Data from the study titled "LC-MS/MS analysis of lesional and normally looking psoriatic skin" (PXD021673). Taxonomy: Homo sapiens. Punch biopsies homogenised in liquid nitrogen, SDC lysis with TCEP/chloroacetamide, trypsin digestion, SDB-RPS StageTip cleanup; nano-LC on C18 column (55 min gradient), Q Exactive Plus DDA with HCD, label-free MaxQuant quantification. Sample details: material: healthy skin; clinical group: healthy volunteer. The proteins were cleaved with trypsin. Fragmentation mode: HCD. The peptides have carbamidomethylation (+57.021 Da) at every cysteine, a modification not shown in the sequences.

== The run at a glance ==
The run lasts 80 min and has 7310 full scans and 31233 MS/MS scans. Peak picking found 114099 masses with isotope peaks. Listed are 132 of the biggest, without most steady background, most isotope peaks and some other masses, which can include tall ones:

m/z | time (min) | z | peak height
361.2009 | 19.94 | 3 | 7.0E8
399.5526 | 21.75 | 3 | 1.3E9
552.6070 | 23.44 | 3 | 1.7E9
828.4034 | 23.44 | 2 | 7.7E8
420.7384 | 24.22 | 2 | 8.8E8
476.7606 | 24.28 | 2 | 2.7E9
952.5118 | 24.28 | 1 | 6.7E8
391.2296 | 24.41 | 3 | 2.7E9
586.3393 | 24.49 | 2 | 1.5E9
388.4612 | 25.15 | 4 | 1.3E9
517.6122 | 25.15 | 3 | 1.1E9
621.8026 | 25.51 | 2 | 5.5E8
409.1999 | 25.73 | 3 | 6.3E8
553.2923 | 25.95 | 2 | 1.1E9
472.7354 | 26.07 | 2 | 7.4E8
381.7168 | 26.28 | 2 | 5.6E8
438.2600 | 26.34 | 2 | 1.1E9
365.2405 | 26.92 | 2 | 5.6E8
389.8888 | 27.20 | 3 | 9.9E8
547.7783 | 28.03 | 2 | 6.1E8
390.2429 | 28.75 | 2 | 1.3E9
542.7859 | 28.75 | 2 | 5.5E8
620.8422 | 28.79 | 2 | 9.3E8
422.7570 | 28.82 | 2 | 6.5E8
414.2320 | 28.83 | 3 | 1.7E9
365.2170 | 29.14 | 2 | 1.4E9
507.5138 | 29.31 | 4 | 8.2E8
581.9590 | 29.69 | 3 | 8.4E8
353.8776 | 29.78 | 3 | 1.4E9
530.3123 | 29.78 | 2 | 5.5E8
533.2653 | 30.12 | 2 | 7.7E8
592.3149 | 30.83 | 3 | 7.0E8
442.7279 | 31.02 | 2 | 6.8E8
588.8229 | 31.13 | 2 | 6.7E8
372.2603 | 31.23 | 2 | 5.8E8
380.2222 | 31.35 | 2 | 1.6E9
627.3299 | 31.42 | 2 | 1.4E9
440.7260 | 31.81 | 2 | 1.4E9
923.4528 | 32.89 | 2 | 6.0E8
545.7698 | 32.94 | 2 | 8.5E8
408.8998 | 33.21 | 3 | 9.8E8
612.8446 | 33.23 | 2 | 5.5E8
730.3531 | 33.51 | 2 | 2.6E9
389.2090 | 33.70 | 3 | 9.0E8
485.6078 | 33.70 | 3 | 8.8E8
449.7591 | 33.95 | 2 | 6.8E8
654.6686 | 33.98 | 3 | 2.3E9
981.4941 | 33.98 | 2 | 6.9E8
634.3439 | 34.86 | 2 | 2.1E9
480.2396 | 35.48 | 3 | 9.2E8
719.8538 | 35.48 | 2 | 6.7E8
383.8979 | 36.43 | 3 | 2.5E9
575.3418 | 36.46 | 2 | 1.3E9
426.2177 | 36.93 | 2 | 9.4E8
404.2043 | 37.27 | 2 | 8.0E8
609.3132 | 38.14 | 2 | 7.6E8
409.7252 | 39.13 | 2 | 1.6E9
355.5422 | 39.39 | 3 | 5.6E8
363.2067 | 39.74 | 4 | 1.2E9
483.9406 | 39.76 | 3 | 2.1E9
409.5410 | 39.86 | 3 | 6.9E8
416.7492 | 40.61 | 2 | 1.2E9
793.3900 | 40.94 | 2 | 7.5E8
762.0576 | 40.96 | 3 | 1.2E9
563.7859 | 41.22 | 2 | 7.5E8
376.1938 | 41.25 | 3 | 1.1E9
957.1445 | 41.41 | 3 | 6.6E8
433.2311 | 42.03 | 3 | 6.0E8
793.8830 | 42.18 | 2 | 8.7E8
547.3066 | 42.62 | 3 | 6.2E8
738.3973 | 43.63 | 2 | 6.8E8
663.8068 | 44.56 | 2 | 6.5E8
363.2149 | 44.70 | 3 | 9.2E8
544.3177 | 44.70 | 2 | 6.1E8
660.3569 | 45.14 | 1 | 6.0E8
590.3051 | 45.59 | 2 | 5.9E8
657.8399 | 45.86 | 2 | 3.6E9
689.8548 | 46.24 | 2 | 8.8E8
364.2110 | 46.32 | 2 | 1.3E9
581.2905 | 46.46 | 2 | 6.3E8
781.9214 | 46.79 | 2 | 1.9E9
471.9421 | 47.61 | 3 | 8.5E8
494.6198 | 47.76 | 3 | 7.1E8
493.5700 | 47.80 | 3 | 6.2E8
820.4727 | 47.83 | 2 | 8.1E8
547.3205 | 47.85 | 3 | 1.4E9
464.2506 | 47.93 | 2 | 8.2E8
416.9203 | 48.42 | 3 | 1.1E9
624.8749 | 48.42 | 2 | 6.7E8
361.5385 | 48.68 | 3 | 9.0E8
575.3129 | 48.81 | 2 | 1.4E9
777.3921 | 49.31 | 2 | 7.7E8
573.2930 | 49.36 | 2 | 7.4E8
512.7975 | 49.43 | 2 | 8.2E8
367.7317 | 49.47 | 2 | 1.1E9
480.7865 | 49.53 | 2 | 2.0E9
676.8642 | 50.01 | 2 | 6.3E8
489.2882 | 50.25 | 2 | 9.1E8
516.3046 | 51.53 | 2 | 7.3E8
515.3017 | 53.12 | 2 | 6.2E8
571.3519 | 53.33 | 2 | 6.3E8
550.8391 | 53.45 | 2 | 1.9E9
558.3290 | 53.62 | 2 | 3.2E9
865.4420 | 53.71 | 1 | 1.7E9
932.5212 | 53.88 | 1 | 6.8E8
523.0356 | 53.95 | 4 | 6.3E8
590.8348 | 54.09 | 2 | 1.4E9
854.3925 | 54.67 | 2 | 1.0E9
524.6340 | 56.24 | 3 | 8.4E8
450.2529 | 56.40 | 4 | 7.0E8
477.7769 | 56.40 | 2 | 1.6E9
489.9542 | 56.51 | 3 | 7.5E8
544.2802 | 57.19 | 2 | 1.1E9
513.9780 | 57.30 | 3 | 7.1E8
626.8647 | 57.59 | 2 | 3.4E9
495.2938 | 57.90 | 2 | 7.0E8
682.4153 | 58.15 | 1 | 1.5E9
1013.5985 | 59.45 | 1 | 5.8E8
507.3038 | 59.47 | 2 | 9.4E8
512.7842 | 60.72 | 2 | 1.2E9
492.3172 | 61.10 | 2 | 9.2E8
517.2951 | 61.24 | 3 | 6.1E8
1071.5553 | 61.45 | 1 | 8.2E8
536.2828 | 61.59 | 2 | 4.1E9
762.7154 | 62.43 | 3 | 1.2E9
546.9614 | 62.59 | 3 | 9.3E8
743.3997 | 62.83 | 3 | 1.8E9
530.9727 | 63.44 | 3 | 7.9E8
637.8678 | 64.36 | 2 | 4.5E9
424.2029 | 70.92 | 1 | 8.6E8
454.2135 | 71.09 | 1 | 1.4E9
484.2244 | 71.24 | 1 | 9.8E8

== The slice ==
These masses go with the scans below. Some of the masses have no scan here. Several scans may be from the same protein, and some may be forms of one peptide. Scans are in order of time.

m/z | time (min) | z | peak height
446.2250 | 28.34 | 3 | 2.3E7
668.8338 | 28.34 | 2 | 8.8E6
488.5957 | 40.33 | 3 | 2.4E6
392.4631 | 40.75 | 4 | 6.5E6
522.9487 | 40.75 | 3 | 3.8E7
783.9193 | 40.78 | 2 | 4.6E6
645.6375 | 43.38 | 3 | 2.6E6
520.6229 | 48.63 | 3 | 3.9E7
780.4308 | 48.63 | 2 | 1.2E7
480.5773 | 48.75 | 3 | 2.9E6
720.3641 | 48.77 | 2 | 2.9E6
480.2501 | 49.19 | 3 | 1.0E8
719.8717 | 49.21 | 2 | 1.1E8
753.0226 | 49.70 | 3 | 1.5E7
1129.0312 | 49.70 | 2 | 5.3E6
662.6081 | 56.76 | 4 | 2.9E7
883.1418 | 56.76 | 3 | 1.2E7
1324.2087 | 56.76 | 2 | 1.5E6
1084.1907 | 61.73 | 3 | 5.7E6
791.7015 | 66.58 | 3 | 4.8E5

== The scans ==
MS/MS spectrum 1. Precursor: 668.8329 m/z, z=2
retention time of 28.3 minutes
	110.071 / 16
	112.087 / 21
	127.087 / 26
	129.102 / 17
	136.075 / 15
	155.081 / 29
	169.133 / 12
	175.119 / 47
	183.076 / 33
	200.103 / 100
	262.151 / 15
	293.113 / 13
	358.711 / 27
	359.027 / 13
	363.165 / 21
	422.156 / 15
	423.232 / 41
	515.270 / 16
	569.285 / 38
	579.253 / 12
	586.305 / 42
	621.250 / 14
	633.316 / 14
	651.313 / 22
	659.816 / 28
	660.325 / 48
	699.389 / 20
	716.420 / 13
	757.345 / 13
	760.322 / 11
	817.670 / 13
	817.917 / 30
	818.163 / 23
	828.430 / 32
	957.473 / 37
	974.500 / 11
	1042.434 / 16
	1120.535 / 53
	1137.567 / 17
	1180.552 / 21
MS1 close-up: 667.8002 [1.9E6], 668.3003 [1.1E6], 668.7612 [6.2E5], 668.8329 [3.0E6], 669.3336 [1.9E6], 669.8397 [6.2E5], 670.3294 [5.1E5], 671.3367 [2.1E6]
Identified fragments: 112.087 [immonium R-NH3], 136.075 [immonium Y], 175.119 [y1], 183.076 [b2-NH3], 200.103 [b2], 262.151 [y2], 293.113 [internal YE], 358.711 [y6(2+)], 363.165 [b3], 422.156 [internal YEE], 423.232 [y7(2+)], 515.270 [y4-NH3], 569.285 [y9(2+)], 586.305 [y5-NH3], 621.250 [b5], 633.316 [y10(2+)], 660.325 [prec-NH3(2+)], 699.389 [y6-NH3], 716.420 [y6], 828.430 [y7-NH3], 957.473 [y8-NH3], 974.500 [y8], 1120.535 [y9-NH3], 1137.567 [y9]
Leading candidate: AQYEEIANRSR (prob. 99%)

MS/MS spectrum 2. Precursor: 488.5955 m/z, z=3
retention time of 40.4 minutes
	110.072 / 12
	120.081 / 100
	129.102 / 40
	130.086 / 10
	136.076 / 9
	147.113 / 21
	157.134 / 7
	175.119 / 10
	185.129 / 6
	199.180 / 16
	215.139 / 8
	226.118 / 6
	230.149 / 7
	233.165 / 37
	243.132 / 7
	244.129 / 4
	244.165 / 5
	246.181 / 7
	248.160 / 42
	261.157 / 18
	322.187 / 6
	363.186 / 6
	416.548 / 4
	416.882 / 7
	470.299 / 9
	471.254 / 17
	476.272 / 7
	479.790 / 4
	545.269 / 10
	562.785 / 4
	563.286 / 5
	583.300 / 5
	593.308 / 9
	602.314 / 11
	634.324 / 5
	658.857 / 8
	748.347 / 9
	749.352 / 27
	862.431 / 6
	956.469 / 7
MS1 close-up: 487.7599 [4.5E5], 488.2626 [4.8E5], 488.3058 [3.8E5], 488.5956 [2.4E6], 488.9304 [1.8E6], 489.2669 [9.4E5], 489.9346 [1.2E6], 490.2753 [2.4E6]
Identified fragments: 120.081 [immonium F], 129.102 [y1-H2O], 130.086 [y1-NH3], 147.113 [y1], 215.139 [internal LE-CO], 230.149 [y2-H2O], 233.165 [a2], 243.132 [internal LE], 244.129 [internal N(deam)K], 248.160 [y2], 261.157 [b2], 363.186 [y3], 471.254 [internal QN(deam)KV], 476.272 [y4], 593.308 [y10-H2O(2+)], 602.314 [y10(2+)], 658.857 [y11(2+)]
Leading candidate: FLEQQN(deam)KVLDTK (prob. 40%); FLEQQ(deam)NKVLDTK (prob. 30%); FLEQ(deam)QNKVLDTK (prob. 25%)
The peaks do not settle the modification site.

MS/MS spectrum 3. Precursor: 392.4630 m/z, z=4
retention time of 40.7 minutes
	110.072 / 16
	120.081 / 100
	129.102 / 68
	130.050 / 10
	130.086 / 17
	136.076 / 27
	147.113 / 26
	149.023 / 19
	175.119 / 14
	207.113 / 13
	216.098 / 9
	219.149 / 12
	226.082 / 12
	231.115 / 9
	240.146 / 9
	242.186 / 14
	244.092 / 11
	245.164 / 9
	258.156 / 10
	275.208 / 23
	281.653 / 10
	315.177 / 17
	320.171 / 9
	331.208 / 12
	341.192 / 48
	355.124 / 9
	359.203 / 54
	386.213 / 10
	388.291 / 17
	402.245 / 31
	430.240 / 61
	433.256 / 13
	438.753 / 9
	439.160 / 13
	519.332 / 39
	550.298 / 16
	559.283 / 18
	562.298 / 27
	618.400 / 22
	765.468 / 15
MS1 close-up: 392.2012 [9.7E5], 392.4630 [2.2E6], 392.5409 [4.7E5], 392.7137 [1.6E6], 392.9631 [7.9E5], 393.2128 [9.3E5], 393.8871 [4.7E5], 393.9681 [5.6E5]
Identified fragments: 120.081 [immonium F], 129.102 [y1-H2O], 130.086 [y1-NH3], 147.113 [y1], 207.113 [b4-NH3(2+)], 216.098 [internal EN-CO], 226.082 [internal EN-H2O], 231.115 [internal VM], 240.146 [b2-H2O], 242.186 [internal LK], 244.092 [internal EN], 258.156 [b2], 275.208 [y2], 331.208 [a3], 341.192 [b3-H2O], 359.203 [b3], 388.291 [y3], 402.245 [a4], 430.240 [b4], 438.753 [y7-H2O(2+)], 519.332 [y4], 559.283 [b5], 618.400 [y5], 765.468 [y6]
Leading candidate: RTTAENEFVMLKK (prob. 99%)

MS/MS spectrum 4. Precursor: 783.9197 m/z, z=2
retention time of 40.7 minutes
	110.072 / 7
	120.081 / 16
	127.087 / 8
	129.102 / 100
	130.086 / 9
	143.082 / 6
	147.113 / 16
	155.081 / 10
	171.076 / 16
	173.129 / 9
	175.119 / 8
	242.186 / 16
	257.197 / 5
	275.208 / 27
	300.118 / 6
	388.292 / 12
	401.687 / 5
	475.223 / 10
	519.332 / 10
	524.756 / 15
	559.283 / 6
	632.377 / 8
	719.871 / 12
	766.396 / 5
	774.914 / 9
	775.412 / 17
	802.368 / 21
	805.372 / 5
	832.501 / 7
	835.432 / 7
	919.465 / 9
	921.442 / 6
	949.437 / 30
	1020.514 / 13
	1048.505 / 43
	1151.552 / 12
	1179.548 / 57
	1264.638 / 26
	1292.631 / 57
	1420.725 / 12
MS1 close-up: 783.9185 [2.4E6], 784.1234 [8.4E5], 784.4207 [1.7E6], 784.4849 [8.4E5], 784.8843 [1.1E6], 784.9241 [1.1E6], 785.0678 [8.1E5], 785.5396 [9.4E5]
Same neutral mass as scan 3, at another charge and at about the same time. Shared peaks include that scan's b5, y1, y2, y3 and y4.
Identified fragments: 120.081 [immonium F], 129.102 [y1-H2O], 130.086 [y1-NH3], 147.113 [y1], 242.186 [internal LK], 257.197 [y2-H2O], 275.208 [y2], 388.292 [y3], 401.687 [b7(2+)], 475.223 [b8(2+)], 519.332 [y4], 524.756 [b9(2+)], 559.283 [b5], 774.914 [prec-H2O(2+)], 775.412 [prec-NH3(2+)], 802.368 [b7], 921.442 [a8], 949.437 [b8], 1020.514 [a9], 1048.505 [b9], 1151.552 [a10], 1179.548 [b10], 1264.638 [a11], 1292.631 [b11], 1420.725 [b12]
Leading candidate: RTTAENEFVMLKK (prob. 99%)

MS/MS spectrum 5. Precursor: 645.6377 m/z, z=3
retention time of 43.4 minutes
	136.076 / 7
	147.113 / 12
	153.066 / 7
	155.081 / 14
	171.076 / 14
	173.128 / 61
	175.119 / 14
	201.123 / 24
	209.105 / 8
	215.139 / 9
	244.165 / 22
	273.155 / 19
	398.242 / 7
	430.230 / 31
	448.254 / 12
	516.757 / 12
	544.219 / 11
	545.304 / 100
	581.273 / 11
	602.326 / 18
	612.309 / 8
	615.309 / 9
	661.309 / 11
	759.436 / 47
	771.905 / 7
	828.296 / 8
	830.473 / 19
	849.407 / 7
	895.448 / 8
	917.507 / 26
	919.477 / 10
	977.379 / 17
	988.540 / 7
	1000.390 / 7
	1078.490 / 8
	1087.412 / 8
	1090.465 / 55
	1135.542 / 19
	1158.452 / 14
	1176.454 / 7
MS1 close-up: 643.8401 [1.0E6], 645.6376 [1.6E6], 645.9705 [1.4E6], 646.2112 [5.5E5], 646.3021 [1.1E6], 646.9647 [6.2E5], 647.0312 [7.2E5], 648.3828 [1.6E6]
Identified fragments: 175.119 [y1], 215.139 [internal IT], 273.155 [y5(2+)], 448.254 [y4], 544.219 [b11-H2O(2+)], 545.304 [y5], 661.309 [b7-H3PO4], 759.436 [y7], 828.296 [b8-H2O], 830.473 [y8], 917.507 [y9], 988.540 [y10], 1000.390 [b10-H2O], 1078.490 [b12-H3PO4], 1087.412 [b11-H2O], 1158.452 [b12-H2O]
Leading candidate: SGGS(ph)RSFSTASAITPSVSR (prob. 30%); SGGSRS(ph)FSTASAITPSVSR (prob. 30%); S(ph)GGSRSFSTASAITPSVSR (prob. 20%); SGGSRSFS(ph)TASAITPSVSR (prob. 10%); something else (prob. 10%)
The peaks do not settle the modification site.

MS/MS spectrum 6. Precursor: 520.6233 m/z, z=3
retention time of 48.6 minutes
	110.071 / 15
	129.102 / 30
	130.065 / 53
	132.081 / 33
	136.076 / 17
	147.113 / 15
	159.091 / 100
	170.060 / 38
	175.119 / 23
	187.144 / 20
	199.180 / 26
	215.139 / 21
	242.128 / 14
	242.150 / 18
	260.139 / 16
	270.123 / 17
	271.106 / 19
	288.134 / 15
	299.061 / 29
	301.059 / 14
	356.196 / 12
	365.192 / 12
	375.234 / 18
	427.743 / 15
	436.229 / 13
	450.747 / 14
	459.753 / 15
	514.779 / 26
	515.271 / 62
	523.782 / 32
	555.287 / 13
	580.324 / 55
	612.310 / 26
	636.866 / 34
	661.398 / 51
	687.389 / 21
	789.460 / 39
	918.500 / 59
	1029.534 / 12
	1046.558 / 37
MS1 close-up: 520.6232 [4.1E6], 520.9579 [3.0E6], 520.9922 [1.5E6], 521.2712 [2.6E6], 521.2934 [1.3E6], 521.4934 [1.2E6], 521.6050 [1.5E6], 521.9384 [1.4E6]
Identified fragments: 159.091 [immonium W], 175.119 [y1], 187.144 [internal TL-CO], 215.139 [internal TL], 242.150 [internal LQ], 260.139 [a2], 270.123 [b2-H2O], 288.134 [b2], 375.234 [y3], 450.747 [y8-H2O(2+)], 459.753 [y8(2+)], 514.779 [y9-H2O(2+)], 515.271 [y9-NH3(2+)], 523.782 [y9(2+)], 580.324 [y10(2+)], 636.866 [y11(2+)], 661.398 [y6], 687.389 [y12(2+)], 789.460 [y7], 918.500 [y8], 1029.534 [y9-NH3], 1046.558 [y9]
Leading candidate: WTLLQEQGTKTVR (prob. 99%)

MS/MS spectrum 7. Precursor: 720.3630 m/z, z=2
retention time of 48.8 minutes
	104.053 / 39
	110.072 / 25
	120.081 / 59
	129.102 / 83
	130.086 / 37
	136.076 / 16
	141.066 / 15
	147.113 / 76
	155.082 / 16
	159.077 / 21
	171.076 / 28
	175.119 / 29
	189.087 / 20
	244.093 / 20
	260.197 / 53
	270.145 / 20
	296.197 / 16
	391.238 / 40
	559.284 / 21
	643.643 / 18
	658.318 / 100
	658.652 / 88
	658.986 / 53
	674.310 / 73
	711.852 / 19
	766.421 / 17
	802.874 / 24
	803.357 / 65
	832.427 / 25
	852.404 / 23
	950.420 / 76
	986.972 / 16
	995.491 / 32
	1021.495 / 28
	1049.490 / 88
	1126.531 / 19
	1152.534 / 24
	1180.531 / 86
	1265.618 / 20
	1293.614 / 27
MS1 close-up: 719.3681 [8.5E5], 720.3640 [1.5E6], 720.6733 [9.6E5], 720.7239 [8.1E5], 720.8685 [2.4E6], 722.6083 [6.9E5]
Against scan 4, this peptide measures about 127.11 Da lighter. Recurring here: that scan's b5 and y1. Shifted by that mass: scan 4's b12 to 1293.614 (b11 here).
Identified fragments: 104.053 [immonium M], 120.081 [immonium F], 129.102 [y1-H2O], 130.086 [y1-NH3], 147.113 [y1], 260.197 [y2], 391.238 [y3], 559.284 [b5], 674.310 [b6], 711.852 [prec-NH3(2+)], 766.421 [y6], 803.357 [b7], 950.420 [b8], 1021.495 [a9], 1049.490 [b9], 1152.534 [a10], 1180.531 [b10], 1265.618 [y11-H2O], 1293.614 [b11]
Leading candidate: RTTAEN(deam)EFVMLK (prob. 99%)

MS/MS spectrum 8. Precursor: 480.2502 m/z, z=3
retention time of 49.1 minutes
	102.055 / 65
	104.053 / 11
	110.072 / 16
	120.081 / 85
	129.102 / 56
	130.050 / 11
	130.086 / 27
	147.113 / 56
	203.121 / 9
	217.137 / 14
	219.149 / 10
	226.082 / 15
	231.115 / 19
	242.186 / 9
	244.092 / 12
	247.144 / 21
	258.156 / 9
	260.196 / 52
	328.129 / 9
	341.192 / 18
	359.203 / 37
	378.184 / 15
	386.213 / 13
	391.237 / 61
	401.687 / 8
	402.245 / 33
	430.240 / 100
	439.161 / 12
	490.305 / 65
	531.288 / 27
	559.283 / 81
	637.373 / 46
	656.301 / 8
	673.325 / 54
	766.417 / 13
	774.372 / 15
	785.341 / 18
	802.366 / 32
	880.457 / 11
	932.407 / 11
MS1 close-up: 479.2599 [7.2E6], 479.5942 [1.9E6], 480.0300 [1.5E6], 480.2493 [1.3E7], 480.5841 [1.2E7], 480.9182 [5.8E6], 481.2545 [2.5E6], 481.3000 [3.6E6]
Relative to scan 7, the neutral mass is about 0.98 Da lighter. Recurring here: that scan's b5, y1, y2, y3 and y6. Shifted by that mass: scan 7's b6 to 673.325, b7 to 802.366.
Identified fragments: 102.055 [immonium E], 104.053 [immonium M], 120.081 [immonium F], 129.102 [y1-H2O], 130.086 [y1-NH3], 147.113 [y1], 203.121 [internal VM-CO], 219.149 [internal FV-CO], 226.082 [internal EN-H2O], 231.115 [internal VM], 242.186 [y2-H2O], 244.092 [internal EN], 247.144 [internal FV], 258.156 [b2], 260.196 [y2], 341.192 [b3-H2O], 359.203 [b3], 378.184 [internal FVM], 391.237 [y3], 401.687 [b7(2+)], 402.245 [a4], 430.240 [b4], 490.305 [y4], 531.288 [a5], 559.283 [b5], 637.373 [y5], 656.301 [b6-NH3], 673.325 [b6], 766.417 [y6], 774.372 [a7], 785.341 [b7-NH3], 802.366 [b7], 880.457 [y7], 932.407 [b8-NH3]
Leading candidate: RTTAENEFVMLK (prob. 99%)

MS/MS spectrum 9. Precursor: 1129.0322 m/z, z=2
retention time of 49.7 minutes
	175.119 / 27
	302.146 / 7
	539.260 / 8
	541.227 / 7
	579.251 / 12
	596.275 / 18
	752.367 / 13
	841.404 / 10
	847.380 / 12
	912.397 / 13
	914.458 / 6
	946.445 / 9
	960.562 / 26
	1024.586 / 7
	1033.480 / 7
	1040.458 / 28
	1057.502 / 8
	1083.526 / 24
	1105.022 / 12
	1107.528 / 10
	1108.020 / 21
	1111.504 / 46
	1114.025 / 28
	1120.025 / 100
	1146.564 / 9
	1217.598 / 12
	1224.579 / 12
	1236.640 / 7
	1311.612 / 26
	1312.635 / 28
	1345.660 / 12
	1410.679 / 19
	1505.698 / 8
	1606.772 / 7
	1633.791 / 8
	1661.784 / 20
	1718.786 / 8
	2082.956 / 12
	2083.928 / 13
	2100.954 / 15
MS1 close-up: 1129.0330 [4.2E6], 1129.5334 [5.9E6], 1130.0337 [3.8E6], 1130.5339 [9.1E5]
Identified fragments: 175.119 [y1], 302.146 [y3-NH3], 539.260 [y5], 579.251 [y6-NH3], 596.275 [y6], 752.367 [y8], 847.380 [b11], 912.397 [y9], 914.458 [y19(2+)], 946.445 [b12], 1033.480 [b13], 1040.458 [y11], 1111.504 [y12], 1120.025 [prec-H2O(2+)], 1146.564 [b14], 1217.598 [b15], 1224.579 [y13], 1311.612 [y14], 1345.660 [b17], 1410.679 [y15], 1505.698 [b18], 1606.772 [y17-NH3], 1633.791 [a20], 1661.784 [b20], 1718.786 [b21], 2082.956 [b25]
Leading candidate: SGGGGGGGFGRVSLAGACGVGGYGSR (prob. 90%)

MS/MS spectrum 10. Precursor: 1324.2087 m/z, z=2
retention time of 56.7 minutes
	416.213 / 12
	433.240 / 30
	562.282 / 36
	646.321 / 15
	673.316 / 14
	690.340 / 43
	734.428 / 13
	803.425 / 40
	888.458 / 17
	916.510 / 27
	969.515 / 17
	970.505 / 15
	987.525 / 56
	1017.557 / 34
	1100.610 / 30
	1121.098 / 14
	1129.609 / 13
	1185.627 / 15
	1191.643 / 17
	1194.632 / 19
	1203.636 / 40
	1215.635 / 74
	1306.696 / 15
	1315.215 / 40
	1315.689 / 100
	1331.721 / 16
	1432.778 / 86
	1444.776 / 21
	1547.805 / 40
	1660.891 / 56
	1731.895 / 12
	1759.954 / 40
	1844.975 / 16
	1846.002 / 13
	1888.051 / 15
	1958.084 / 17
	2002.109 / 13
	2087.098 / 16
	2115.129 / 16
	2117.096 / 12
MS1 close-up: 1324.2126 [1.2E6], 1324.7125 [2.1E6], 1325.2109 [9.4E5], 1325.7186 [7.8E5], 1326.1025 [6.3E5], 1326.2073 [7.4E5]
Identified fragments: 416.213 [y4-NH3], 433.240 [y4], 562.282 [y5], 646.321 [b5], 673.316 [y6-NH3], 690.340 [y6], 803.425 [y7], 888.458 [b7], 916.510 [y8], 969.515 [b8-H2O], 970.505 [b8-NH3], 987.525 [b8], 1017.557 [y9], 1100.610 [b9], 1121.098 [y19-NH3(2+)], 1129.609 [y19(2+)], 1185.627 [y10-H2O], 1203.636 [y10], 1215.635 [b10], 1315.689 [prec-NH3(2+)], 1331.721 [y11], 1432.778 [y12], 1444.776 [b12], 1547.805 [y13], 1660.891 [y14], 1731.895 [b14], 1759.954 [y15], 1844.975 [b15], 1888.051 [y16], 1958.084 [b16], 2002.109 [y17]
Leading candidate: FLEQQNKVLDTKWTLLQEQGTK (prob. 99%)

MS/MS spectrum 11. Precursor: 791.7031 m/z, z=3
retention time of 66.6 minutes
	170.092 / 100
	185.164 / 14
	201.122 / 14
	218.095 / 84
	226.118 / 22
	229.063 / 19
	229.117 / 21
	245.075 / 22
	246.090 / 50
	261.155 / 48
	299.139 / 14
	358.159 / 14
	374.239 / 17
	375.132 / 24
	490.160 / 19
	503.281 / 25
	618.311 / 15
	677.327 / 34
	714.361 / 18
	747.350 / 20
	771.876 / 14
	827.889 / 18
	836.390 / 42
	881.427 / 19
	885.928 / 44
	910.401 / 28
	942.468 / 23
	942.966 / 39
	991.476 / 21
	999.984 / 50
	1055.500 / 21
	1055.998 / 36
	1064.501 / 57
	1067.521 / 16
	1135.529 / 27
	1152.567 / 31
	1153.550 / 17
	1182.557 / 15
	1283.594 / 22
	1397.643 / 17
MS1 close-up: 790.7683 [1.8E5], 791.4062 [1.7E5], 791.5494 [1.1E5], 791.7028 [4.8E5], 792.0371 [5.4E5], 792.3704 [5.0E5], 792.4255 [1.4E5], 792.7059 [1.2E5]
Identified fragments: 201.122 [internal DL-CO], 218.095 [a2], 229.063 [b2-NH3], 229.117 [internal DL], 245.075 [internal Q(deam)D], 246.090 [b2], 261.155 [y2], 358.159 [internal Q(deam)DL], 374.239 [y3], 375.132 [b3], 490.160 [b4], 503.281 [y4], 618.311 [y5], 714.361 [y11(2+)], 747.350 [y6], 771.876 [y12(2+)], 827.889 [y13-NH3(2+)], 836.390 [y13(2+)], 885.928 [y14(2+)], 942.468 [y15(2+)], 942.966 [y15(2+) M+1], 991.476 [y16-NH3(2+)], 999.984 [y16(2+)], 1055.500 [y17-H2O(2+)], 1055.998 [y17-NH3(2+)], 1064.501 [y17(2+)], 1135.529 [y9-NH3]
Leading candidate: NMQ(deam)DLVEDFKNKYEDEINK (prob. 99%)

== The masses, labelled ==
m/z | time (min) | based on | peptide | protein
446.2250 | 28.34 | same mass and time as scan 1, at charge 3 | AQYEEIANRSR | KRT5 (or a close relative)
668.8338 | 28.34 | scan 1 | AQYEEIANRSR | KRT5 (or a close relative)
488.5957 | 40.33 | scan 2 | FLEQQN(deam)KVLDTK (site uncertain) | KRT5 (or a close relative)
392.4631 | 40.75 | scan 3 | RTTAENEFVMLKK | KRT5 (or a close relative)
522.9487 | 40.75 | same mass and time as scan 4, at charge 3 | RTTAENEFVMLKK | KRT5 (or a close relative)
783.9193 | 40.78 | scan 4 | RTTAENEFVMLKK | KRT5 (or a close relative)
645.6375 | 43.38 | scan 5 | SGGS(ph)RSFSTASAITPSVSR (site uncertain) | KRT5 (or a close relative)
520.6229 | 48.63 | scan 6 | WTLLQEQGTKTVR | KRT5 (or a close relative)
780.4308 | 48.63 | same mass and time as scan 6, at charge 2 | WTLLQEQGTKTVR | KRT5 (or a close relative)
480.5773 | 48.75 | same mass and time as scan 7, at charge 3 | RTTAEN(deam)EFVMLK | KRT5 (or a close relative)
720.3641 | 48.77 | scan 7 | RTTAEN(deam)EFVMLK | KRT5 (or a close relative)
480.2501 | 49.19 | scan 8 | RTTAENEFVMLK | KRT5 (or a close relative)
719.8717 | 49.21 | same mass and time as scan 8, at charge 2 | RTTAENEFVMLK | KRT5 (or a close relative)
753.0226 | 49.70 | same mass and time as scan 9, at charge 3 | SGGGGGGGFGRVSLAGACGVGGYGSR | KRT5 (or a close relative)
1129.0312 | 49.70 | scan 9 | SGGGGGGGFGRVSLAGACGVGGYGSR | KRT5 (or a close relative)
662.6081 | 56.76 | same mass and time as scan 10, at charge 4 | FLEQQNKVLDTKWTLLQEQGTK | KRT5 (or a close relative)
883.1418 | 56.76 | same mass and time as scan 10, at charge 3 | FLEQQNKVLDTKWTLLQEQGTK | KRT5 (or a close relative)
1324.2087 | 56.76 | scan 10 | FLEQQNKVLDTKWTLLQEQGTK | KRT5 (or a close relative)
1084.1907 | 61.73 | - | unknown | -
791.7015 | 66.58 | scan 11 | NMQ(deam)DLVEDFKNKYEDEINK | KRT5 (or a close relative)

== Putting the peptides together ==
- Scans 1, 2, 3, 4, 5, 6, 7, 8, 9, 10 and 11: 9 peptides of Keratin, type II cytoskeletal 5 (KRT5, P13647). These scans cover residues 11-29, 38-63, 188-212, 246-277 and 344-354 of its 590 residues. 3 of the peptides could also come from a close relative.